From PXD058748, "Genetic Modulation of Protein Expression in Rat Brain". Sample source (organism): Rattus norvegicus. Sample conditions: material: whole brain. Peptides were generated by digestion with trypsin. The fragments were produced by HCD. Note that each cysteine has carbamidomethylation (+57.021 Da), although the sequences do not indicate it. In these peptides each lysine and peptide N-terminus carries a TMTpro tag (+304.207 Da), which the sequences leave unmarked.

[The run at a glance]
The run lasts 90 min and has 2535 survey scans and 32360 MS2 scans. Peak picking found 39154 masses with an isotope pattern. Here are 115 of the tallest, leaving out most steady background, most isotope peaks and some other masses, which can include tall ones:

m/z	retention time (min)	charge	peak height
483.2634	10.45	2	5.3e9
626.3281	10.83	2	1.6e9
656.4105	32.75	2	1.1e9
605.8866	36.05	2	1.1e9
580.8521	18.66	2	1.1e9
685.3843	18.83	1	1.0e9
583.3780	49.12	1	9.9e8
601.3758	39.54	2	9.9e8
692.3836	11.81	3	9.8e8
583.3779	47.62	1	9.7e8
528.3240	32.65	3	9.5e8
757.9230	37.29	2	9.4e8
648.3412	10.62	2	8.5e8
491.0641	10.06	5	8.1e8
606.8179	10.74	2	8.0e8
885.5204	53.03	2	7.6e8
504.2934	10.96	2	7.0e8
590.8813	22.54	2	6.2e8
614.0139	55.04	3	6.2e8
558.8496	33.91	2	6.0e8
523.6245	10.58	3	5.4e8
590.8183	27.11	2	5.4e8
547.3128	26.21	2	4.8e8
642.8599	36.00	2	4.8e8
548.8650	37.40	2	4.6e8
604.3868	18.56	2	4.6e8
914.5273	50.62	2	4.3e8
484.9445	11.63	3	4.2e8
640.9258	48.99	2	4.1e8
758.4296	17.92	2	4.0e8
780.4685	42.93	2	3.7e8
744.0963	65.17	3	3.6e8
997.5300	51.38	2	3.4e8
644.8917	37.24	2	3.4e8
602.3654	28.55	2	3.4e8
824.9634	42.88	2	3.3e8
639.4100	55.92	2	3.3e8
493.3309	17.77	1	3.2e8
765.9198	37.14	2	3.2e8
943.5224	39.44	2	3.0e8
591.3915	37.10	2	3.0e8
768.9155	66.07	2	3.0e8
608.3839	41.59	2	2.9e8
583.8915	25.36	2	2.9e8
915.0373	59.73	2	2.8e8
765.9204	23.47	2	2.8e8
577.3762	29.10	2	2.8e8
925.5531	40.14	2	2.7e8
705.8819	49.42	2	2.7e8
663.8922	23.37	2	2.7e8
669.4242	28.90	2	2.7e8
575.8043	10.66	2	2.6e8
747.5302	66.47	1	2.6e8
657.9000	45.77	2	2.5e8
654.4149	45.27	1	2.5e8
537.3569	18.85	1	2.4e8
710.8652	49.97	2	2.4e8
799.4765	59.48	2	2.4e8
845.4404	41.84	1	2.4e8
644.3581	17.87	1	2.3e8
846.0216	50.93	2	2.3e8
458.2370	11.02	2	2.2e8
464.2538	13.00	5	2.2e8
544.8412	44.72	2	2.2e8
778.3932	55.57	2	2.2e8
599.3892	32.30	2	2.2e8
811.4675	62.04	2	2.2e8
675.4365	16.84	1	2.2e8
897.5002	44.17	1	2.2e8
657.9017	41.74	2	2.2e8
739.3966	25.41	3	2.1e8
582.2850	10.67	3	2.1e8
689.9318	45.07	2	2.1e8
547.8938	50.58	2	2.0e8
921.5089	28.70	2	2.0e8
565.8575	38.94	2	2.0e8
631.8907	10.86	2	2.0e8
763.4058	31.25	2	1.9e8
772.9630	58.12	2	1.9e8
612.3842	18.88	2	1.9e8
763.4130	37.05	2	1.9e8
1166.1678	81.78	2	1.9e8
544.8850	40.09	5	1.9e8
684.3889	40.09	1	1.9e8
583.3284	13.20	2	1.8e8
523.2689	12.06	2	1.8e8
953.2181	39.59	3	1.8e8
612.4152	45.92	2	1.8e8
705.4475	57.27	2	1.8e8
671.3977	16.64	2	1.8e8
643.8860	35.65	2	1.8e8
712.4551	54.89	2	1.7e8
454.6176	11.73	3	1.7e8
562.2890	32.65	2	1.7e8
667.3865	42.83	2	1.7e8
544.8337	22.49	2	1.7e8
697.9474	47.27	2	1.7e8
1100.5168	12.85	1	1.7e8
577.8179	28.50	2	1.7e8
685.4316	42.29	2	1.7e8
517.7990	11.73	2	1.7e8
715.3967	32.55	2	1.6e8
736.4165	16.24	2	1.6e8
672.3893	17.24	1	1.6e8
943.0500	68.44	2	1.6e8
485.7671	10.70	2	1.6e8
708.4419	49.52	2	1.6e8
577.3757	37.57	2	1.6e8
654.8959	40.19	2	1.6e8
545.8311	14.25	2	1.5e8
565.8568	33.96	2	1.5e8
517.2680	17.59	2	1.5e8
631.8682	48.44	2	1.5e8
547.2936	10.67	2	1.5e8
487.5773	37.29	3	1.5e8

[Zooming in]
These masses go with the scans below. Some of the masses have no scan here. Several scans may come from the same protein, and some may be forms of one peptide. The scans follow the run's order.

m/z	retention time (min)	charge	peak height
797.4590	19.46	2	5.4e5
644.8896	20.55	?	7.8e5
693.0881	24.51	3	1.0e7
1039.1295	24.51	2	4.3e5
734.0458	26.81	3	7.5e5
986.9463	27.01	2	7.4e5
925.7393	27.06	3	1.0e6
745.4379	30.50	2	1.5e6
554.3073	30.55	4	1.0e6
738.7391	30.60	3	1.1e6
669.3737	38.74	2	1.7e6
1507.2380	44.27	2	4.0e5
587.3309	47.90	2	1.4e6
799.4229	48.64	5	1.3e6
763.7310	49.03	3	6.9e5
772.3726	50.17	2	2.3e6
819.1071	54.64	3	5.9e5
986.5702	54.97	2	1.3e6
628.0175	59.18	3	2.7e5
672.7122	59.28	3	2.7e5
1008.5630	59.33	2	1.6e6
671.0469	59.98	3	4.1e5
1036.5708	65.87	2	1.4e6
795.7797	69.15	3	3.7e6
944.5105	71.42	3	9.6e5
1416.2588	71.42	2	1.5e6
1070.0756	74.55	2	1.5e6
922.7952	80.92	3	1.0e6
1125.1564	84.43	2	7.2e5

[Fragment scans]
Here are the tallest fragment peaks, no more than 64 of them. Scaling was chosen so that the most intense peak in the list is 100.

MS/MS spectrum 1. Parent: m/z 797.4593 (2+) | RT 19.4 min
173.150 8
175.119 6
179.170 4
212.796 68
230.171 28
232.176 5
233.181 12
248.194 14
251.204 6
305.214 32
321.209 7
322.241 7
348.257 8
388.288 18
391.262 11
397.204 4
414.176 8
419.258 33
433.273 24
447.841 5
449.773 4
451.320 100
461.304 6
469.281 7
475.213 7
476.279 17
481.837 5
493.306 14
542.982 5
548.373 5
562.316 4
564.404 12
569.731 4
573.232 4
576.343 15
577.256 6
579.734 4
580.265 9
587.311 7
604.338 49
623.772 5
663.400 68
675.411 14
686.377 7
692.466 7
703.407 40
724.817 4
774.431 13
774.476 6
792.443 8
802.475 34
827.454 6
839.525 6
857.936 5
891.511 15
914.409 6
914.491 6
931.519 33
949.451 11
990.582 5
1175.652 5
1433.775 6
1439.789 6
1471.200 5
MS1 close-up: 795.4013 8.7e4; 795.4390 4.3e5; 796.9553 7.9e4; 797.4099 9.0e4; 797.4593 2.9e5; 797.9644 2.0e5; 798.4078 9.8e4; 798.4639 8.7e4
Likeliest peptide: NGQVVEPDK (99%)
From: Zinc finger CCCH-type containing 7B (Zc3h7b, A0ABK0L6W0)
What each peak is:
- intact tag, 305.214
- a1, 391.262
- b1, 419.258
- y1, 451.320
- b2, 476.279
- a3, 576.343
- b3-17, 587.311
- b3, 604.338
- y3, 663.400
- a4, 675.411
- b4-17, 686.377
- b4, 703.407
- y4-18, 774.431
- a5, 774.476
- y4, 792.443
- b5, 802.475
- y5, 891.511
- b6-17, 914.491
- b6, 931.519
- y6, 990.582
- y8, 1175.652

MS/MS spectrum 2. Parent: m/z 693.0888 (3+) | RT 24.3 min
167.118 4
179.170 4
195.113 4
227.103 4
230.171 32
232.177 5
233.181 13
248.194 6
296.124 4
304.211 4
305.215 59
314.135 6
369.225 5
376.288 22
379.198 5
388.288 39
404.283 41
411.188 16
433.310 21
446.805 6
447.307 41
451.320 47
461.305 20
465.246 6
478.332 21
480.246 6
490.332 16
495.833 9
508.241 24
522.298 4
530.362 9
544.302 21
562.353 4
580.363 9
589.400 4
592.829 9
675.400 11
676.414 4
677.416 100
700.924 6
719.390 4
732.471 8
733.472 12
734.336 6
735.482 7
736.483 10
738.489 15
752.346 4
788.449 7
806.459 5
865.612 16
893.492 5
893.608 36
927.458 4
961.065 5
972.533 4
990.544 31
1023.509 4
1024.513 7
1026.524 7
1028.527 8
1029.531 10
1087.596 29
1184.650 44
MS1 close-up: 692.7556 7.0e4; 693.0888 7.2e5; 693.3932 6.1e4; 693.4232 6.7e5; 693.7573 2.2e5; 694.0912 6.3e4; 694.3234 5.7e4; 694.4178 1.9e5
Likeliest peptide: VGKPPPSEPEK (99%)
From: Protein piccolo (Pclo, Q9JKS6)
What each peak is:
- int. PP-28, 167.118
- int. PP, 195.113
- int. EP, 227.103
- int. PSE-18, 296.124
- intact tag, 305.215
- int. PSE, 314.135
- a1, 376.288
- int. PPPS, 379.198
- b1, 404.283
- int. PPSE, 411.188
- a2, 433.310
- b3^2+, 447.307
- y1, 451.320
- b2, 461.305
- int. GK, 490.332
- b4^2+, 495.833
- int. PPPSE, 508.241
- int. KP, 530.362
- y7^2+, 544.302
- y2-18, 562.353
- y2, 580.363
- y8^2+, 592.829
- y3, 677.416
- b8^2+, 700.924
- y4-18, 788.449
- y4, 806.459
- a3, 865.612
- y5, 893.492
- b3, 893.608
- y6-18, 972.533
- y6, 990.544
- y7, 1087.596
- y8, 1184.650

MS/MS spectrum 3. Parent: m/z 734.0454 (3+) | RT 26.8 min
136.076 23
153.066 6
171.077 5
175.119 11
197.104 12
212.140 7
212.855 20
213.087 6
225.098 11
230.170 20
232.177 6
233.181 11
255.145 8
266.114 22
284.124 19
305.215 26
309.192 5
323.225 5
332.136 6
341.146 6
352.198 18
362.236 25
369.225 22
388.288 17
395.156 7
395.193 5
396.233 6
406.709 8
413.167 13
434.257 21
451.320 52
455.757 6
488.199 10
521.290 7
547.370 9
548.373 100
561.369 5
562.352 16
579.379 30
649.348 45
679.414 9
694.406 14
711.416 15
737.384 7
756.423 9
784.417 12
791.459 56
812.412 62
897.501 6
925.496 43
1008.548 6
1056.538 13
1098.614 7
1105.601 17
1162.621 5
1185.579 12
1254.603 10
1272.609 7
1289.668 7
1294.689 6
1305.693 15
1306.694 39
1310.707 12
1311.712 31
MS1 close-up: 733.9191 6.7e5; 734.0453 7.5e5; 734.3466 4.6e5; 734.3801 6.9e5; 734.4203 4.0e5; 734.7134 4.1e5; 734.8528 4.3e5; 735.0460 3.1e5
Likeliest peptide: ESQYLMESHPDQK (99%)
From: Spectrin beta chain (LOC314251, A6HCB4)
What each peak is:
- Y immonium, 136.076
- intact tag, 305.215
- int. PDQ, 341.146
- y4^2+, 396.233
- b1, 434.257
- y1, 451.320
- y5-18^2+, 455.757
- b2, 521.290
- y2-18, 561.369
- y2-17, 562.352
- y2, 579.379
- b3, 649.348
- y3, 694.406
- a4, 784.417
- y4, 791.459
- b4, 812.412
- a5, 897.501
- b5, 925.496
- b6, 1056.538
- b7, 1185.579
- b8-18, 1254.603
- b8, 1272.609

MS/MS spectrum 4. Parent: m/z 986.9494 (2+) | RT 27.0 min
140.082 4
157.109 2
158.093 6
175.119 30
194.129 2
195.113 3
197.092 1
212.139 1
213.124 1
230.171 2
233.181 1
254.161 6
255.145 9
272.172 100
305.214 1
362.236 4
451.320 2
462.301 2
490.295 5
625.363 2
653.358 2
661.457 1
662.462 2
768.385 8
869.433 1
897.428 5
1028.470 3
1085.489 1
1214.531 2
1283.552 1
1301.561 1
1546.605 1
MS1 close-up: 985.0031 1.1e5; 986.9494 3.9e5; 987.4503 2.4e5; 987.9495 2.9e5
Likeliest peptide: GQYDEMGESVADDPR (99%)
From: Protein piccolo (Pclo, Q9JKS6)
What each peak is:
- y1-18, 157.109
- y1-17, 158.093
- y1, 175.119
- y2-18, 254.161
- y2-17, 255.145
- y2, 272.172
- intact tag, 305.214
- b1, 362.236
- a2, 462.301
- b2, 490.295
- a3, 625.363
- b3, 653.358
- b4, 768.385
- a5, 869.433
- b5, 897.428
- b6, 1028.470
- b7, 1085.489
- b8, 1214.531
- b9-18, 1283.552
- b9, 1301.561

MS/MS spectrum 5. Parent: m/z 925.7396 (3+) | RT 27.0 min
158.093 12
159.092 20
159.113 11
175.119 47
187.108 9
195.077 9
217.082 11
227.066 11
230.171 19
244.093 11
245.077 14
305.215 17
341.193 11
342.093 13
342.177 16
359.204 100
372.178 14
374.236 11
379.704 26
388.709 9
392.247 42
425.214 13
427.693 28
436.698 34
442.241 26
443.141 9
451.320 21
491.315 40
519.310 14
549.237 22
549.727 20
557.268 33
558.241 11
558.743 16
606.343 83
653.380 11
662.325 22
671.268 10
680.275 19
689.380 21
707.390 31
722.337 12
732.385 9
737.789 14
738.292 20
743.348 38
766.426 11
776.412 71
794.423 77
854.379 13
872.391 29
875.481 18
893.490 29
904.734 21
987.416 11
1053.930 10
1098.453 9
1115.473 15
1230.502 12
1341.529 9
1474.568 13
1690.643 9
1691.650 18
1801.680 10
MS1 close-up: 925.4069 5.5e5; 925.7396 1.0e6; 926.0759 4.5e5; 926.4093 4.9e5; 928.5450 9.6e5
Likeliest peptide: SVDTSVQTDDEDQDEWDM[Oxidation]PSR (90%)
From: Protein piccolo (Pclo, Q9JKS6)
What each peak is:
- y1-17, 158.093
- W immonium, 159.092
- int. SV-28, 159.113
- y1, 175.119
- int. SV, 187.108
- int. DT, 217.082
- int. DE-18, 227.066
- int. DQ, 244.093
- int. DE, 245.077
- intact tag, 305.215
- y3-18, 341.193
- y3-17, 342.177
- y3, 359.204
- b1, 392.247
- y4-64, 442.241
- b2, 491.315
- y5-64, 557.268
- b3, 606.343
- b4-18, 689.380
- b4, 707.390
- y6-64, 743.348
- a5, 766.426
- b5-18, 776.412
- b5, 794.423
- y7-64, 872.391
- b6-18, 875.481
- b6, 893.490
- y8-64, 987.416
- y9-64, 1115.473
- y10-64, 1230.502
- y12-64, 1474.568
- y14-64, 1690.643
- y14-64 13C, 1691.650

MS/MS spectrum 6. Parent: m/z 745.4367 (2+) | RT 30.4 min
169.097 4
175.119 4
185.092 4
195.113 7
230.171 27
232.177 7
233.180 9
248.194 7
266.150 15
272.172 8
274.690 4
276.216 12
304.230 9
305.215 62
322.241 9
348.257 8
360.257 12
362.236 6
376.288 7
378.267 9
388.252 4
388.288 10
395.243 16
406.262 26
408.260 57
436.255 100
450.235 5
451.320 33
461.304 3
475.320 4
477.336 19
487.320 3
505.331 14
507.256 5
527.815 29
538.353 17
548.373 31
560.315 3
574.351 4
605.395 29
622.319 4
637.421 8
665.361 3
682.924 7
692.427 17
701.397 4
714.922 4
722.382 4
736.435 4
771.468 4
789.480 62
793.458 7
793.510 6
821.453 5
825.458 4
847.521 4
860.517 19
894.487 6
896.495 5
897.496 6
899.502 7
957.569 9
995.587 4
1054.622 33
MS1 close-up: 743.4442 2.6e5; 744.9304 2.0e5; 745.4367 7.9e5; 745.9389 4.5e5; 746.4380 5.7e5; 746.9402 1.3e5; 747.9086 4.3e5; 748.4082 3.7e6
Likeliest peptide: MPPAPSGPK (99%)
From: Protein piccolo (Pclo, Q9JKS6)
What each peak is:
- int. PA, 169.097
- int. PS, 185.092
- int. PP, 195.113
- int. PPA, 266.150
- intact tag, 305.215
- y5^2+, 395.243
- a1, 408.260
- b1, 436.255
- int. PPAPS, 450.235
- y1, 451.320
- int. PPAPSG, 507.256
- y8^2+, 527.815
- y2, 548.373
- y3, 605.395
- y4, 692.427
- b4, 701.397
- prec-18^2+, 736.435
- y5-18, 771.468
- y5, 789.480
- y6, 860.517
- y7, 957.569
- y8, 1054.622

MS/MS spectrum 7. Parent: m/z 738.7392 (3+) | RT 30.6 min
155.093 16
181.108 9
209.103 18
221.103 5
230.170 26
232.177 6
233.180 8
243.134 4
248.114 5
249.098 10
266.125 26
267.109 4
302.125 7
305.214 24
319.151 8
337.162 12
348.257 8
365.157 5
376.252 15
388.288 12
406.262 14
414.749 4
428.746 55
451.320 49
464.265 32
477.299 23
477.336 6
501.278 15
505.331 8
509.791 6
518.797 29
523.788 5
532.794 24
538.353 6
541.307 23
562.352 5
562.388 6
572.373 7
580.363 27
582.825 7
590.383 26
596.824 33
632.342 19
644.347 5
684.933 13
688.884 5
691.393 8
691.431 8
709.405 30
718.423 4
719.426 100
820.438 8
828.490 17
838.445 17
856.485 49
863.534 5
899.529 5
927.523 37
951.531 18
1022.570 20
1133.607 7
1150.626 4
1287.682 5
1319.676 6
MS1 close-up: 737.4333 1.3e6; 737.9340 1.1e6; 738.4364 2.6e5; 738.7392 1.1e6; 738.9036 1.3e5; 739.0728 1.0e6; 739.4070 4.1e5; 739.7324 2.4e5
Likeliest peptide: ATLEHAHQALEEEK (99%)
From: Guanylate cyclase soluble subunit alpha-1 (Gucy1a1, P19686)
What each peak is:
- int. HA-28, 181.108
- int. HA, 209.103
- int. LE, 243.134
- int. EH-18, 249.098
- int. HQ, 266.125
- int. EH, 267.109
- intact tag, 305.214
- int. AHQ, 337.162
- a1, 348.257
- b1, 376.252
- b5^2+, 428.746
- y1, 451.320
- b6^2+, 464.265
- b2, 477.299
- b7-18^2+, 523.788
- b7^2+, 532.794
- y2-18, 562.352
- a3, 562.388
- b3-18, 572.373
- y2, 580.363
- b3, 590.383
- b8^2+, 596.824
- b9^2+, 632.342
- y8^2+, 644.347
- b10^2+, 688.884
- y3-18, 691.393
- a4, 691.431
- y3, 709.405
- b4, 719.426
- y4-18, 820.438
- a5, 828.490
- y4, 838.445
- b5, 856.485
- a6, 899.529
- b6, 927.523
- y5, 951.531
- y6, 1022.570
- y7-17, 1133.607
- y7, 1150.626
- y8, 1287.682

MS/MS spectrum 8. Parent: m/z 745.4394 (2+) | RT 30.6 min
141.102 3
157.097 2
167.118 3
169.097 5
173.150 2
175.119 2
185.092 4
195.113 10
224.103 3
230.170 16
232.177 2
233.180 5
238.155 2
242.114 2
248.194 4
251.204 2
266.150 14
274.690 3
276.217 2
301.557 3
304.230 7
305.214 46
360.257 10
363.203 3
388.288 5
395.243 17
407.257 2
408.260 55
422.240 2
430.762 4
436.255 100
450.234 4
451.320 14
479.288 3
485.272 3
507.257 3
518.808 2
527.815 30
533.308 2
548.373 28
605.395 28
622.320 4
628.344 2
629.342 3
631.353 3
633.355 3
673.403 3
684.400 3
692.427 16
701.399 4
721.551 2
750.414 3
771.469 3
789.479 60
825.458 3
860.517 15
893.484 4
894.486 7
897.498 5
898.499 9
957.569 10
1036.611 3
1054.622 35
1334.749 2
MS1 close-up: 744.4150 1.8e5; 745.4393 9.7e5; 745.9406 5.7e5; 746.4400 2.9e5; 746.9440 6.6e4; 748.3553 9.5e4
The same precursor as scan 6 and at about the same time. The peaks in common include that scan's y3, y4, y5, y5^2+, y6, y7, y8 and y8^2+.
Likeliest peptide: MPPAPSGPK (99%)
From: Protein piccolo (Pclo, Q9JKS6)
What each peak is:
- int. PA-28, 141.102
- int. PS-28, 157.097
- int. PP-28, 167.118
- int. PA, 169.097
- int. PS, 185.092
- int. PP, 195.113
- int. PSG-18, 224.103
- int. PSG, 242.114
- int. PPA, 266.150
- intact tag, 305.214
- int. PPAP, 363.203
- y5^2+, 395.243
- a1, 408.260
- y6^2+, 430.762
- b1, 436.255
- int. PPAPS, 450.234
- y1, 451.320
- y7^2+, 479.288
- int. PPAPSG, 507.257
- y8-18^2+, 518.808
- y8^2+, 527.815
- b2, 533.308
- y2, 548.373
- y3, 605.395
- a4, 673.403
- y4, 692.427
- b4, 701.399
- y5-18, 771.469
- y5, 789.479
- y6, 860.517
- y7, 957.569
- y8-18, 1036.611
- y8, 1054.622

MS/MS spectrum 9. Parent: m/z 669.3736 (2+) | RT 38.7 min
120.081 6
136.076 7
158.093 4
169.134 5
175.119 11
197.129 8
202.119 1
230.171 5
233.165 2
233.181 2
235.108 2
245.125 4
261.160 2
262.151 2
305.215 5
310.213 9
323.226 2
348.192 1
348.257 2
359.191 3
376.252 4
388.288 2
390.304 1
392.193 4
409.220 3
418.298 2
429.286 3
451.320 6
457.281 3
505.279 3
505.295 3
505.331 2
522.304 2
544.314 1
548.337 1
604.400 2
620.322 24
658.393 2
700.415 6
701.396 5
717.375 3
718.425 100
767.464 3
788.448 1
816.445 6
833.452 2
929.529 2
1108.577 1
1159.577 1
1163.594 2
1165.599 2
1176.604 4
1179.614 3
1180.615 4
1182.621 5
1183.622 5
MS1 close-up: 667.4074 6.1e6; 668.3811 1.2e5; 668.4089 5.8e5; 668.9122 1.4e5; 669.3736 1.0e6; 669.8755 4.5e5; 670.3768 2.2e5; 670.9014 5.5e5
Likeliest peptide: AEDPVLFSR (99%)
From: Receptor-type tyrosine-protein phosphatase-like N (Ptprn, Q63259)
What each peak is:
- F immonium, 120.081
- y1-17, 158.093
- int. PV-28, 169.134
- y1, 175.119
- int. PV, 197.129
- int. LF-28, 233.165
- int. FS, 235.108
- y2-17, 245.125
- int. LF, 261.160
- y2, 262.151
- intact tag, 305.215
- int. PVL, 310.213
- int. LFS, 348.192
- a1, 348.257
- b1, 376.252
- y3-17, 392.193
- y3, 409.220
- int. PVLF, 457.281
- y4-17, 505.279
- b2, 505.295
- y4, 522.304
- int. PVLFS, 544.314
- b3, 620.322
- y6-18, 700.415
- y6-17, 701.396
- b4, 717.375
- y6, 718.425
- a5, 788.448
- b5, 816.445
- y7, 833.452
- b6, 929.529

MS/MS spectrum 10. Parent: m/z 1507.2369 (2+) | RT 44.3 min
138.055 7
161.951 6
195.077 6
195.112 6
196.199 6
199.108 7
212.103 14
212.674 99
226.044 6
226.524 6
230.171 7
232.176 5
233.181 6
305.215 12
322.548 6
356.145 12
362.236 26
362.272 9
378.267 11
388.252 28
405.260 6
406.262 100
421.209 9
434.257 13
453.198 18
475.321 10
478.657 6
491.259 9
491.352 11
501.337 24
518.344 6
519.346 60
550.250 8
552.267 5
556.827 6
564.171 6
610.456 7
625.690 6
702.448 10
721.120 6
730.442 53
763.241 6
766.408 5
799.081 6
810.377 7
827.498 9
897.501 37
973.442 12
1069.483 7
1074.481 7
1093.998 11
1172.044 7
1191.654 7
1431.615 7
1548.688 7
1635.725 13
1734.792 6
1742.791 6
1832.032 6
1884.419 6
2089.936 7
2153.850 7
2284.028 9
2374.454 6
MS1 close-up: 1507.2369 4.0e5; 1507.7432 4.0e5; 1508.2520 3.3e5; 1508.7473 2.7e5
Likeliest peptide: TLPNPPPEEVSTGTQSTYSTMGTASR (90%)
From: Protein piccolo (Pclo, Q9JKS6)
What each peak is:
- int. PP, 195.112
- int. PN, 212.103
- intact tag, 305.215
- int. PEE, 356.145
- a1, 378.267
- b1, 406.262
- int. PPPE, 421.209
- int. PPEE, 453.198
- y5, 491.259
- a2, 491.352
- b2-18, 501.337
- b2, 519.346
- int. PPPEE, 550.250
- int. PPEEV, 552.267
- a4, 702.448
- b4, 730.442
- y8, 810.377
- b5, 827.498
- y9, 973.442
- y10, 1074.481
- y21^2+, 1093.998
- y15, 1548.688
- y16, 1635.725
- y17, 1734.792
- y20, 2089.936
- y22, 2284.028

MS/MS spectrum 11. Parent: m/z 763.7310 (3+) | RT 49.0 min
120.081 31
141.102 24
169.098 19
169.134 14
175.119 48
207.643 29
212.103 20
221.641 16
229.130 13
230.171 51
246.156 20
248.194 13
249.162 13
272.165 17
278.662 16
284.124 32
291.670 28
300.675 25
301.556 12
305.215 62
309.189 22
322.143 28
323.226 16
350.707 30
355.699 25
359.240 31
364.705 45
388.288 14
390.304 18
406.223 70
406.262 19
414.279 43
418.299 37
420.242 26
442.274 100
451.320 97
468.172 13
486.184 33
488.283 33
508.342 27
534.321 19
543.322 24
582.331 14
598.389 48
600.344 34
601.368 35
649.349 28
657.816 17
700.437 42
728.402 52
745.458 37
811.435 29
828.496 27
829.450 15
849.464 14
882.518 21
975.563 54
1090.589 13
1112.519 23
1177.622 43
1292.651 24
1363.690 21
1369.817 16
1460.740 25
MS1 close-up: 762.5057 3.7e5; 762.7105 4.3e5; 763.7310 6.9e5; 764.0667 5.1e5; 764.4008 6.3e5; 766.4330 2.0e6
Likeliest peptide: HTGQTPADSDFQVLEIAR (99%)
From: FERM, ARHGEF and pleckstrin domain-containing protein 2 (Farp2, D3ZFK8)
What each peak is:
- F immonium, 120.081
- int. PA-28, 141.102
- int. PA, 169.098
- y1, 175.119
- b1^2+, 221.641
- y2-17, 229.130
- y2, 246.156
- b2^2+, 272.165
- int. PAD, 284.124
- b3-18^2+, 291.670
- b3^2+, 300.675
- intact tag, 305.215
- b4-18^2+, 355.699
- y3, 359.240
- b4^2+, 364.705
- b5-18^2+, 406.223
- a1, 414.279
- b1, 442.274
- int. PADSD, 486.184
- y4, 488.283
- b2, 543.322
- b3-18, 582.331
- b3, 600.344
- y5, 601.368
- b10^2+, 657.816
- y6, 700.437
- b4, 728.402
- b5-18, 811.435
- y7, 828.496
- b5, 829.450
- y8, 975.563
- y9, 1090.589
- y10, 1177.622
- y11, 1292.651
- y12, 1363.690
- y13, 1460.740

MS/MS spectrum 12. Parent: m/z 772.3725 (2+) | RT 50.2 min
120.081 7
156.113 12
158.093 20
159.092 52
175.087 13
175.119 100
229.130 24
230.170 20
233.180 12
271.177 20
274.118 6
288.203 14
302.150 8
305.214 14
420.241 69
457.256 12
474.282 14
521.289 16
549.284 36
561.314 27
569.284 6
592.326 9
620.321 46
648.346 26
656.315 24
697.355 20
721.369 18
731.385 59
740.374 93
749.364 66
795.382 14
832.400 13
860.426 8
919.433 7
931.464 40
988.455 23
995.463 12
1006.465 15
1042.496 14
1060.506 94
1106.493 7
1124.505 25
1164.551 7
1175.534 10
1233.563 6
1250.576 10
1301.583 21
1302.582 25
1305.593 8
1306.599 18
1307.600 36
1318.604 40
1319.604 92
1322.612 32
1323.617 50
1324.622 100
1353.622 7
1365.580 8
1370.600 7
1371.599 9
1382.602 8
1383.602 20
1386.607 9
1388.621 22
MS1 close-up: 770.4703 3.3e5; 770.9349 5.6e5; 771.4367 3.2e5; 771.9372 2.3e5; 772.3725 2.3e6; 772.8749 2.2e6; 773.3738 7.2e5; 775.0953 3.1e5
Likeliest peptide: DEAEM[Oxidation]SSWLR (99%)
From: Spectrin beta chain, non-erythrocytic 2 (Sptbn2, Q9QWN8)
What each peak is:
- y1-17, 158.093
- W immonium, 159.092
- y1, 175.119
- y2-17, 271.177
- y2, 288.203
- intact tag, 305.214
- b1, 420.241
- y3-17, 457.256
- y3, 474.282
- a2, 521.289
- b2, 549.284
- y4, 561.314
- a3, 592.326
- b3, 620.321
- y5, 648.346
- a4, 721.369
- y6-64, 731.385
- prec-64^2+, 740.374
- b4, 749.364
- y6, 795.382
- b5-64, 832.400
- y7-64, 860.426
- b6-64, 919.433
- y8-64, 931.464
- y8, 995.463
- b7-64, 1006.465
- y9-64, 1060.506
- y9-18, 1106.493
- y9, 1124.505

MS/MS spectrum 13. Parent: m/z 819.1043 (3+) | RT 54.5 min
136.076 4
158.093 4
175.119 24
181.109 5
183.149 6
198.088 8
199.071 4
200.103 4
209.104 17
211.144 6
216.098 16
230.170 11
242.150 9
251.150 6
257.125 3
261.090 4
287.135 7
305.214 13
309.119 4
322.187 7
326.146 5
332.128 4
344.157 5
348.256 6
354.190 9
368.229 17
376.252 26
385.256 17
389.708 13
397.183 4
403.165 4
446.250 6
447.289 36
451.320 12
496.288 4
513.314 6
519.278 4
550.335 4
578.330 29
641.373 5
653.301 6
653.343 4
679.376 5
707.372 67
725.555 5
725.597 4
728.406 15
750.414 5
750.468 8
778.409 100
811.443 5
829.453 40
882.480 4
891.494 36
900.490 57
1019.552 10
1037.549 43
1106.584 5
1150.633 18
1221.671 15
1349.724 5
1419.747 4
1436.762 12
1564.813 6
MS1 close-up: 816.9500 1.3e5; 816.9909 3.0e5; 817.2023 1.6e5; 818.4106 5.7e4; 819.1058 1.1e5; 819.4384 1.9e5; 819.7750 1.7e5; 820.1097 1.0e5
Likeliest peptide: AAMEALQSQALHATSQQPLR (99%)
From: Septin-8 (Septin8, B0BNF1)
What each peak is:
- y1-17, 158.093
- y1, 175.119
- int. HA-28, 181.109
- int. PL-28, 183.149
- int. QS-18, 198.088
- int. QA, 200.103
- int. HA, 209.104
- int. PL, 211.144
- int. QS, 216.098
- int. LQ, 242.150
- int. LH, 251.150
- int. QQ, 257.125
- int. ME, 261.090
- int. SQA, 287.135
- intact tag, 305.214
- int. ALH, 322.187
- int. QSQ-18, 326.146
- int. AME, 332.128
- int. QSQ, 344.157
- a1, 348.256
- y3-17, 368.229
- b1, 376.252
- y3, 385.256
- int. HATS, 397.183
- int. AMEA, 403.165
- b2, 447.289
- y4-17, 496.288
- y4, 513.314
- y9^2+, 519.278
- a3, 550.335
- b3, 578.330
- y5, 641.373
- a4, 679.376
- b4, 707.372
- y6, 728.406
- a5, 750.414
- b5, 778.409
- y7-18, 811.443
- y7, 829.453
- y8-18, 882.480
- b6, 891.494
- y8, 900.490
- b7, 1019.552
- y9, 1037.549
- b8, 1106.584
- y10, 1150.633
- y11, 1221.671
- y12, 1349.724
- y13-17, 1419.747
- y13, 1436.762
- y14, 1564.813

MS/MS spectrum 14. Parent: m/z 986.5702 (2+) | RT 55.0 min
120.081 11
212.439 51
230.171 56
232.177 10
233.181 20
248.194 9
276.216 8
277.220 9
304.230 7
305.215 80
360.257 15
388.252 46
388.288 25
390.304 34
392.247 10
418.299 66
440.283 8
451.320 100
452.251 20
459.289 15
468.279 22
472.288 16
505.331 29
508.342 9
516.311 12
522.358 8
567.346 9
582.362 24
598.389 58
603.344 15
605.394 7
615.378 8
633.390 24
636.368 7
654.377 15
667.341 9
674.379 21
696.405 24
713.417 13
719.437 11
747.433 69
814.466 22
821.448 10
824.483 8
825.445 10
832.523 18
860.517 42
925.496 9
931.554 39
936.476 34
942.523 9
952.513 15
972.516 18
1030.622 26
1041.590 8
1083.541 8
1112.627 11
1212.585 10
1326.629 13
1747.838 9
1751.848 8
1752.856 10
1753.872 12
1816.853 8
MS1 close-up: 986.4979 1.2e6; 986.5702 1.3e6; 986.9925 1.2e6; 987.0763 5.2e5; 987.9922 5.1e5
Likeliest peptide: LSQNIAVQTDFK (99%)
From: Ring finger protein 214 (Rnf214, D4A3V4)
What each peak is:
- F immonium, 120.081
- intact tag, 305.215
- a1, 390.304
- b1, 418.299
- y1, 451.320
- b2, 505.331
- y2, 598.389
- a3, 605.394
- b3-18, 615.378
- b3, 633.390
- y3, 713.417
- a4, 719.437
- b4, 747.433
- y4, 814.466
- a5, 832.523
- b5, 860.517
- y5-17, 925.496
- b6, 931.554
- y5, 942.523
- b7, 1030.622
- y6, 1041.590
- y7, 1112.627
Likely co-fragmented peptide: M[Oxidation]AGSAFDFENMK (2+), giving y2 582.362, b4 667.341, y3 696.405, y4 825.445, y5 972.516

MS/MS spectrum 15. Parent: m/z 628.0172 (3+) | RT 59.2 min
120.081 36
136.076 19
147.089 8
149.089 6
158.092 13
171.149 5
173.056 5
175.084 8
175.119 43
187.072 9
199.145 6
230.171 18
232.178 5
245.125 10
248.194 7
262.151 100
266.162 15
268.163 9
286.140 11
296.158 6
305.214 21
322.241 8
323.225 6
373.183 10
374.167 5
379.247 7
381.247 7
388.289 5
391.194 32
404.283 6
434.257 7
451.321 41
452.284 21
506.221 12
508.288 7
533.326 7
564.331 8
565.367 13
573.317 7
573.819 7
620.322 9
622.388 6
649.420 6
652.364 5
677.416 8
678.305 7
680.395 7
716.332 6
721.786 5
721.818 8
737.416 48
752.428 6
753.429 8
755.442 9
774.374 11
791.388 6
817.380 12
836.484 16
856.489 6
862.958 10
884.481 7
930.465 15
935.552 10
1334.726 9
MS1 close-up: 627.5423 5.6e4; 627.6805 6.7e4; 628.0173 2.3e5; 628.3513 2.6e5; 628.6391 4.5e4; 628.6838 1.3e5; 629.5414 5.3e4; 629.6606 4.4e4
Likeliest peptide: FLGDVVLTARDESR (99%)
From: Carbonyl reductase [NADPH] 1 (Cbr1, P47727)
What each peak is:
- F immonium, 120.081
- y1-17, 158.092
- int. VV-28, 171.149
- int. GD, 173.056
- y1, 175.119
- int. VV, 199.145
- y2-17, 245.125
- y2, 262.151
- int. LGD, 286.140
- intact tag, 305.214
- y3-18, 373.183
- y3-17, 374.167
- y3, 391.194
- b1, 452.284
- y4, 506.221
- b2, 565.367
- y10^2+, 573.317
- y10^2+ 13C, 573.819
- b3, 622.388
- y6-17, 716.332
- b4, 737.416
- y7-17, 817.380
- b5, 836.484
- y8-17, 930.465
- b6, 935.552

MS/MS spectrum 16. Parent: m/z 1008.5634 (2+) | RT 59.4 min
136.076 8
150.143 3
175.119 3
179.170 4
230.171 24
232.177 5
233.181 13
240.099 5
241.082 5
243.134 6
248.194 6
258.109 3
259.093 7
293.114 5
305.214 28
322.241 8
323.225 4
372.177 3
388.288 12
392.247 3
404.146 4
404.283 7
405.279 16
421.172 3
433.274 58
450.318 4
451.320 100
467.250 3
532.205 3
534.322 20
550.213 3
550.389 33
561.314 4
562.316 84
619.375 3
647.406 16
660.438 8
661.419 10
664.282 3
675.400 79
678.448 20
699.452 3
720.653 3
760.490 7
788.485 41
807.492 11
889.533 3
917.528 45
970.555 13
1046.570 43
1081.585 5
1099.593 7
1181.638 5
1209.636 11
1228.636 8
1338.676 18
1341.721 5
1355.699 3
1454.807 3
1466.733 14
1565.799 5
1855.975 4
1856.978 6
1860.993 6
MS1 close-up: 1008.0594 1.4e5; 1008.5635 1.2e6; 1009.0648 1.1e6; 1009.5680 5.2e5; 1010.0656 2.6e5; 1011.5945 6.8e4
Likeliest peptide: QELLEEYEQVK (99%)
From: Katanin p60 ATPase-containing subunit A-like 1 (Katnal1, Q5XIK7)
What each peak is:
- Y immonium, 136.076
- int. EQ-18, 240.099
- int. EE-18, 241.082
- int. EL, 243.134
- int. EQ, 258.109
- int. EE, 259.093
- int. EY, 293.114
- intact tag, 305.214
- int. LEE, 372.177
- a1, 405.279
- int. YEQ, 421.172
- b1, 433.274
- y1, 451.320
- a2, 534.322
- int. EYEQ, 550.213
- y2, 550.389
- b2, 562.316
- a3, 647.406
- y3-18, 660.438
- y3-17, 661.419
- b3, 675.400
- y3, 678.448
- a4, 760.490
- b4, 788.485
- y4, 807.492
- a5, 889.533
- b5, 917.528
- y5, 970.555
- b6, 1046.570
- y6-18, 1081.585
- y6, 1099.593
- a7, 1181.638
- b7, 1209.636
- y7, 1228.636
- b8, 1338.676
- y8, 1341.721
- y9, 1454.807
- b9, 1466.733
- b10, 1565.799

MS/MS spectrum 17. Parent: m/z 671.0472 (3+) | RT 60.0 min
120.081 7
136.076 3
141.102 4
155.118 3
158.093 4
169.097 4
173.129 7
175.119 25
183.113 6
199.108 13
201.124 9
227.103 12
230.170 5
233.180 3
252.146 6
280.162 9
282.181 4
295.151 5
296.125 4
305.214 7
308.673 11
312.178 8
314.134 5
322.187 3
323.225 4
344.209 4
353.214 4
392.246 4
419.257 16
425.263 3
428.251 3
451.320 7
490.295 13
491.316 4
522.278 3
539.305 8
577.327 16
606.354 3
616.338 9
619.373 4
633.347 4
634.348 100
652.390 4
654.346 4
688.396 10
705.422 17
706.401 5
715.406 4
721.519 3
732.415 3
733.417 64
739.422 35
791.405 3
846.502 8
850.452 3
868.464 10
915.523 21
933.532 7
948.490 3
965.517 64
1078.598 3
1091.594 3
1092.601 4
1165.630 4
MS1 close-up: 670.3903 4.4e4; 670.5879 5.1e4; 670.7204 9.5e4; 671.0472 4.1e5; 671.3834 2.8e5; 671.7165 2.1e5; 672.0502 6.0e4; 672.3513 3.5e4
Likeliest peptide: NASGVLSLPESLNLHR (99%)
From: Ankyrin repeat- and BTB/POZ domain-containing protein 3 (Abtb3, D4AC89)
What each peak is:
- y1-17, 158.093
- int. LS-28, 173.129
- y1, 175.119
- int. LS-18, 183.113
- int. PE-28, 199.108
- int. LS, 201.124
- int. PE, 227.103
- y2-17, 295.151
- int. PES-18, 296.125
- intact tag, 305.214
- y2, 312.178
- int. PES, 314.134
- b1, 419.257
- y3, 425.263
- int. SLNL, 428.251
- b2, 490.295
- y4-17, 522.278
- y4, 539.305
- b3, 577.327
- a4, 606.354
- b4-18, 616.338
- b4, 634.348
- y5, 652.390
- int. PESLNL, 654.346
- a5, 705.422
- b5-18, 715.406
- b5, 733.417
- y6, 739.422
- b6, 846.502
- y7-18, 850.452
- y7, 868.464
- b7-18, 915.523
- b7, 933.532
- y8-17, 948.490
- y8, 965.517
- y9, 1078.598
- y10, 1165.630

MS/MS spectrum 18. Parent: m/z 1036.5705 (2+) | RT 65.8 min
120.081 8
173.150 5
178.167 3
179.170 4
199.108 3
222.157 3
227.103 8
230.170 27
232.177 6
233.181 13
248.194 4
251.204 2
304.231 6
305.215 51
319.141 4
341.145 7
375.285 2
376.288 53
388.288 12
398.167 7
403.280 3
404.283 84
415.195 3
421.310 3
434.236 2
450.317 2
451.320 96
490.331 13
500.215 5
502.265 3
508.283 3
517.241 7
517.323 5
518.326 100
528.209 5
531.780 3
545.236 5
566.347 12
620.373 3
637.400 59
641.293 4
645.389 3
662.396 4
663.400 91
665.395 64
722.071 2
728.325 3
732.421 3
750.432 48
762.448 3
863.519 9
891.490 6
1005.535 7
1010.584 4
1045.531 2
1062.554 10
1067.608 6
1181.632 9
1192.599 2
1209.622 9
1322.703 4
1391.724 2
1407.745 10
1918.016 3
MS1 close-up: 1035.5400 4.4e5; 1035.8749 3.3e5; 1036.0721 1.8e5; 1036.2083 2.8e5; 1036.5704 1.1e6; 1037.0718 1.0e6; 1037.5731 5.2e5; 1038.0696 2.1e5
Likeliest peptide: VNFPENGFLSPDK (99%)
From: DnaJ homolog subfamily A member 1 (Dnaja1, P63036)
What each peak is:
- F immonium, 120.081
- int. PE-28, 199.108
- int. PE, 227.103
- intact tag, 305.215
- int. NGF, 319.141
- int. PEN, 341.145
- a1, 376.288
- int. PENG, 398.167
- b1, 404.283
- y1, 451.320
- a2, 490.331
- b2, 518.326
- int. PENGF, 545.236
- y2, 566.347
- a3, 637.400
- y3-18, 645.389
- y3, 663.400
- b3, 665.395
- y4-18, 732.421
- y4, 750.432
- b4, 762.448
- y5, 863.519
- b5, 891.490
- b6, 1005.535
- y6, 1010.584
- b7-17, 1045.531
- b7, 1062.554
- y7, 1067.608
- a8, 1181.632
- b8-17, 1192.599
- b8, 1209.622
- b9, 1322.703
- b10-18, 1391.724
- y10, 1407.745

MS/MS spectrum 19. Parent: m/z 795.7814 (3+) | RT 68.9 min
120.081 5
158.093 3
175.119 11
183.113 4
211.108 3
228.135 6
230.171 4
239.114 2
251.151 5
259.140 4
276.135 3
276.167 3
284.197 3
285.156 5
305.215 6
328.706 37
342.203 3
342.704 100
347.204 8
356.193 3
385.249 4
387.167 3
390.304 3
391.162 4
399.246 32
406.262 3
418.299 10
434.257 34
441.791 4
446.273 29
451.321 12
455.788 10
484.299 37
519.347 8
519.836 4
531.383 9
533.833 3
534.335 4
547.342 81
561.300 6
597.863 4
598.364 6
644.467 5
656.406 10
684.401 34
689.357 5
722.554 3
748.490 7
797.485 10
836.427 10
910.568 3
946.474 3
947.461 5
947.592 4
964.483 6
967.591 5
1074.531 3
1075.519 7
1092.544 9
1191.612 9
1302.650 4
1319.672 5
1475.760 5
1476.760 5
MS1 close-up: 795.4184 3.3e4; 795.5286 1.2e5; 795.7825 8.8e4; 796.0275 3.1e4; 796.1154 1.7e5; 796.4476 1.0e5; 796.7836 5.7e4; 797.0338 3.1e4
Likeliest peptide: ELHLLGVQVQQFQDVATR (99%)
From: Spectrin beta chain (LOC314251, A6HCB4)
What each peak is:
- F immonium, 120.081
- y1-17, 158.093
- y1, 175.119
- int. VQ, 228.135
- int. LH, 251.151
- y2-17, 259.140
- int. QF, 276.135
- y2, 276.167
- int. LLG, 284.197
- int. GVQ, 285.156
- intact tag, 305.215
- b3^2+, 342.704
- y3, 347.204
- int. QVQ, 356.193
- int. FQD, 391.162
- b4^2+, 399.246
- a1, 406.262
- b1, 434.257
- y4, 446.273
- b5^2+, 455.788
- b6^2+, 484.299
- a2, 519.347
- b7^2+, 533.833
- b7^2+ 13C, 534.335
- b2, 547.342
- y5, 561.300
- b8^2+, 597.863
- b8^2+ 13C, 598.364
- a3, 656.406
- b3, 684.401
- y6, 689.357
- b4, 797.485
- y7, 836.427
- b5, 910.568
- y8-18, 946.474
- y8-17, 947.461
- y8, 964.483
- b6, 967.591
- y9-18, 1074.531
- y9-17, 1075.519
- y9, 1092.544
- y10, 1191.612
- y11-17, 1302.650
- y11, 1319.672
- y13, 1475.760
- y13 13C, 1476.760

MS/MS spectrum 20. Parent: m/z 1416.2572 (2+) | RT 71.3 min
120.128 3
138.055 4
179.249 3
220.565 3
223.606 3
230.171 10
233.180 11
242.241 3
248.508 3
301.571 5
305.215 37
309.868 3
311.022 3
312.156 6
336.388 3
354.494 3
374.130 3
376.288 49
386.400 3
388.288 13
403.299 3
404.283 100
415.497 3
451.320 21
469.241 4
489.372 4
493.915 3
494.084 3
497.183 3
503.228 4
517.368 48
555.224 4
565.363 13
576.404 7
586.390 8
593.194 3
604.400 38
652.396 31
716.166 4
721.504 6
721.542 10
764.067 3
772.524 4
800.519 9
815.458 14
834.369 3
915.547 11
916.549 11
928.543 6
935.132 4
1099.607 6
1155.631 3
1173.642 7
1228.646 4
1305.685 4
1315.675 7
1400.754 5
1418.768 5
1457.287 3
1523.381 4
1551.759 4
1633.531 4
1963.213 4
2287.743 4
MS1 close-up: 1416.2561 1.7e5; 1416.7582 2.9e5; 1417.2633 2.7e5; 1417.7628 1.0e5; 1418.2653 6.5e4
Likeliest peptide: VLSPVDSGNMLVSEGNLYSNK (99%)
From: Spectrin beta chain (LOC314251, A6HCB4)
What each peak is:
- intact tag, 305.215
- int. PVD, 312.156
- int. DSGN, 374.130
- a1, 376.288
- b1, 404.283
- y1, 451.320
- a2, 489.372
- b2, 517.368
- y2, 565.363
- a3, 576.404
- b3-18, 586.390
- b3, 604.400
- y3, 652.396
- a5, 772.524
- b5, 800.519
- y4, 815.458
- b6, 915.547
- b6 13C, 916.549
- y5, 928.543
- y7, 1099.607
- b9-18, 1155.631
- b9, 1173.642
- y8, 1228.646
- y9, 1315.675
- b11-17, 1400.754

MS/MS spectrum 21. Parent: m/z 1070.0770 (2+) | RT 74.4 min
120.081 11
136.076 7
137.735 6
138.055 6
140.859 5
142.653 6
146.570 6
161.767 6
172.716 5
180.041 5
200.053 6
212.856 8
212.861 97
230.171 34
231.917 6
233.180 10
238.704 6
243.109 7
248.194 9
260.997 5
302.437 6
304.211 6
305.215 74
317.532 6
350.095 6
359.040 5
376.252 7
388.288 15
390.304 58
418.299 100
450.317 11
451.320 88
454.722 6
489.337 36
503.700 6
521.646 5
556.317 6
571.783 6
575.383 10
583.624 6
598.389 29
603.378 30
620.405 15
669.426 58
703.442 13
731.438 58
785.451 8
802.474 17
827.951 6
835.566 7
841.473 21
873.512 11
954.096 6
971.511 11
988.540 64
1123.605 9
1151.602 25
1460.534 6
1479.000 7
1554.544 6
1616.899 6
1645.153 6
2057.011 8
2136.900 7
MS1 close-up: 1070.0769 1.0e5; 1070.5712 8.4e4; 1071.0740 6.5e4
Likeliest peptide: LANQAADYFGDAFK (99%)
From: Programmed cell death 6-interacting protein (Pdcd6ip, Q9QZA2)
What each peak is:
- F immonium, 120.081
- Y immonium, 136.076
- int. NQ, 243.109
- intact tag, 305.215
- a1, 390.304
- b1, 418.299
- y1, 451.320
- b2, 489.337
- a3, 575.383
- y2, 598.389
- b3, 603.378
- y3, 669.426
- a4, 703.442
- b4, 731.438
- b5-17, 785.451
- b5, 802.474
- y5, 841.473
- b6, 873.512
- b7-17, 971.511
- b7, 988.540
- a8, 1123.605
- b8, 1151.602

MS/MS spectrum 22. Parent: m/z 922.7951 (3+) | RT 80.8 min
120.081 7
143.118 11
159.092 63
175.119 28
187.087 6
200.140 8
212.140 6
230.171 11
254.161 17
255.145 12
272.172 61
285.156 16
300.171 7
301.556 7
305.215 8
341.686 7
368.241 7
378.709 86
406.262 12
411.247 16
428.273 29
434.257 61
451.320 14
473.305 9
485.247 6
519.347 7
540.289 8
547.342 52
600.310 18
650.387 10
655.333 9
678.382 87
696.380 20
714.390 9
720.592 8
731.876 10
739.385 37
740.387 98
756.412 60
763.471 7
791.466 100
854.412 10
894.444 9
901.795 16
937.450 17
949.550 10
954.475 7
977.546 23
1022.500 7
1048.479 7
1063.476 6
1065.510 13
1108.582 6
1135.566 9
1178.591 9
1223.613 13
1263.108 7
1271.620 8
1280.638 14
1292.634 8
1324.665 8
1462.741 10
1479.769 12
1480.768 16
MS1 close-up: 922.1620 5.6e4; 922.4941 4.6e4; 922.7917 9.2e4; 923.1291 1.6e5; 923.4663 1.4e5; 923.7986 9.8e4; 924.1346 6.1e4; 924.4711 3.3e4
Likeliest peptide: ELMLWMDGINLQM[Oxidation]DAQERPR (99%)
From: Spectrin beta chain, non-erythrocytic 2 (Sptbn2, Q9QWN8)
What each peak is:
- W immonium, 159.092
- y1, 175.119
- y2-18, 254.161
- y2-17, 255.145
- y2, 272.172
- int. GIN, 285.156
- int. LW, 300.171
- intact tag, 305.215
- y6^2+, 378.709
- a1, 406.262
- y3-17, 411.247
- y3, 428.273
- b1, 434.257
- int. AQER, 485.247
- a2, 519.347
- y4-17, 540.289
- b2, 547.342
- a3, 650.387
- b3, 678.382
- y6-17, 739.385
- y6, 756.412
- a4, 763.471
- b4, 791.466
- y7-17, 854.412
- a5, 949.550
- y8-64, 954.475
- b5, 977.546
- b6, 1108.582
- b7, 1223.613
- b8, 1280.638
- y13-64, 1479.769
- y13-64 13C, 1480.768

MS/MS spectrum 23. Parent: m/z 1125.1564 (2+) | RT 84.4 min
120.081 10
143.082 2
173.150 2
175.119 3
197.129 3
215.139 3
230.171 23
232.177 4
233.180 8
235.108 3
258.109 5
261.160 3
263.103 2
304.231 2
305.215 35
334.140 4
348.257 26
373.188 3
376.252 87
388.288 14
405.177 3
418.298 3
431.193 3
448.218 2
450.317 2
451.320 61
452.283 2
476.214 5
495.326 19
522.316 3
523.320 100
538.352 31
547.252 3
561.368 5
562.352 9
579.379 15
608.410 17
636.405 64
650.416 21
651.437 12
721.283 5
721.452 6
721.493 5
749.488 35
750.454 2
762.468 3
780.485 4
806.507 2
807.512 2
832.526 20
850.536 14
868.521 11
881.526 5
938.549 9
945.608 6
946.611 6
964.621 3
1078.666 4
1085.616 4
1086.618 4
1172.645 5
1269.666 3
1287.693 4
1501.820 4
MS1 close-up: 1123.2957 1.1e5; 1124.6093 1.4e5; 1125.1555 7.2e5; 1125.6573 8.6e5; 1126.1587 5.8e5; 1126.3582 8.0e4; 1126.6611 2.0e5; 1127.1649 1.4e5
Likeliest peptide: AFIITINSFGTELSK (99%)
From: ATPase H+ transporting V0 subunit D1 (Atp6v0d1, F7FFW7)
What each peak is:
- F immonium, 120.081
- int. IT-18, 197.129
- int. IT, 215.139
- int. SF, 235.108
- int. FI, 261.160
- intact tag, 305.215
- a1, 348.257
- b1, 376.252
- y1, 451.320
- a2, 495.326
- b2, 523.320
- y2, 538.352
- a3, 608.410
- b3, 636.405
- y3, 651.437
- a4, 721.493
- b4, 749.488
- y4-18, 762.468
- y4, 780.485
- b5-18, 832.526
- b5, 850.536
- y5, 881.526
- y6, 938.549
- b6-18, 945.608
- b6-18 13C, 946.611
- y7, 1085.616
- y7 13C, 1086.618
- y8, 1172.645
- y9-17, 1269.666

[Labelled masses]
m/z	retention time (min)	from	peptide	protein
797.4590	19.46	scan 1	NGQVVEPDK	Zc3h7b
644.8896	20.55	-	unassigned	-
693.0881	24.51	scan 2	VGKPPPSEPEK	Pclo
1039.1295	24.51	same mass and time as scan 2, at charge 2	VGKPPPSEPEK	Pclo
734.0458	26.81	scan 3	ESQYLMESHPDQK	Spectrin beta chain (A6HCB4)
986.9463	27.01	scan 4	GQYDEMGESVADDPR	Pclo
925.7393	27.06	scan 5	SVDTSVQTDDEDQDEWDM[Oxidation]PSR	Pclo
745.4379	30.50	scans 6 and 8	MPPAPSGPK	Pclo
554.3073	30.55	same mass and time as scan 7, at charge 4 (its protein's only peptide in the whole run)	ATLEHAHQALEEEK	Gucy1a1 (rests on one peptide)
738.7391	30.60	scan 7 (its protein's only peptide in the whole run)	ATLEHAHQALEEEK	Gucy1a1 (rests on one peptide)
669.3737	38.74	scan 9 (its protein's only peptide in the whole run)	AEDPVLFSR	Ptprn (rests on one peptide)
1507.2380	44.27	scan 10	TLPNPPPEEVSTGTQSTYSTMGTASR	Pclo
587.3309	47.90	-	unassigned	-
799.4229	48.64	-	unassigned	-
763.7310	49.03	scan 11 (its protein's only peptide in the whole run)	HTGQTPADSDFQVLEIAR	Farp2 (rests on one peptide)
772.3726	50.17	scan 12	DEAEM[Oxidation]SSWLR	Sptbn2
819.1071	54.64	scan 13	AAMEALQSQALHATSQQPLR	Septin8
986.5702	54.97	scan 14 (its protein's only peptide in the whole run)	LSQNIAVQTDFK	Rnf214 (rests on one peptide)
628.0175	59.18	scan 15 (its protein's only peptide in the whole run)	FLGDVVLTARDESR	Cbr1 (rests on one peptide)
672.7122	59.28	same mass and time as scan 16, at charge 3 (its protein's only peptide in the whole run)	QELLEEYEQVK	Katnal1 (rests on one peptide)
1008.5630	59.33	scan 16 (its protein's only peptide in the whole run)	QELLEEYEQVK	Katnal1 (rests on one peptide)
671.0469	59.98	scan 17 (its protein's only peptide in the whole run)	NASGVLSLPESLNLHR	Abtb3 (rests on one peptide)
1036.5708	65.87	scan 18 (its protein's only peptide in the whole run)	VNFPENGFLSPDK	Dnaja1 (rests on one peptide)
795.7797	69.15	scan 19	ELHLLGVQVQQFQDVATR	Spectrin beta chain (A6HCB4)
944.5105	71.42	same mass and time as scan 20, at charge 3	VLSPVDSGNMLVSEGNLYSNK	Spectrin beta chain (A6HCB4)
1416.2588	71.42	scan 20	VLSPVDSGNMLVSEGNLYSNK	Spectrin beta chain (A6HCB4)
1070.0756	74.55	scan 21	LANQAADYFGDAFK	Pdcd6ip
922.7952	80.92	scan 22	ELMLWMDGINLQM[Oxidation]DAQERPR	Sptbn2
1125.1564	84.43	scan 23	AFIITINSFGTELSK	Atp6v0d1

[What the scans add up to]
- Scans 2, 4, 5, 6, 8 and 10: 5 peptides of Protein piccolo (Pclo, Q9JKS6). These scans cover residues 983-993, 1076-1084, 3366-3380, 3412-3432 and 3669-3694 of its 5085 residues.
- Scans 3, 19 and 20: 3 peptides of Spectrin beta chain (LOC314251, A6HCB4). These scans cover residues 1017-1029, 1224-1244 and 1854-1871 of its 2347 residues.
- Scans 12 and 22: 2 peptides of Spectrin beta chain, non-erythrocytic 2 (Sptbn2, Q9QWN8). These scans cover residues 1918-1937 and 2312-2321 of its 2388 residues.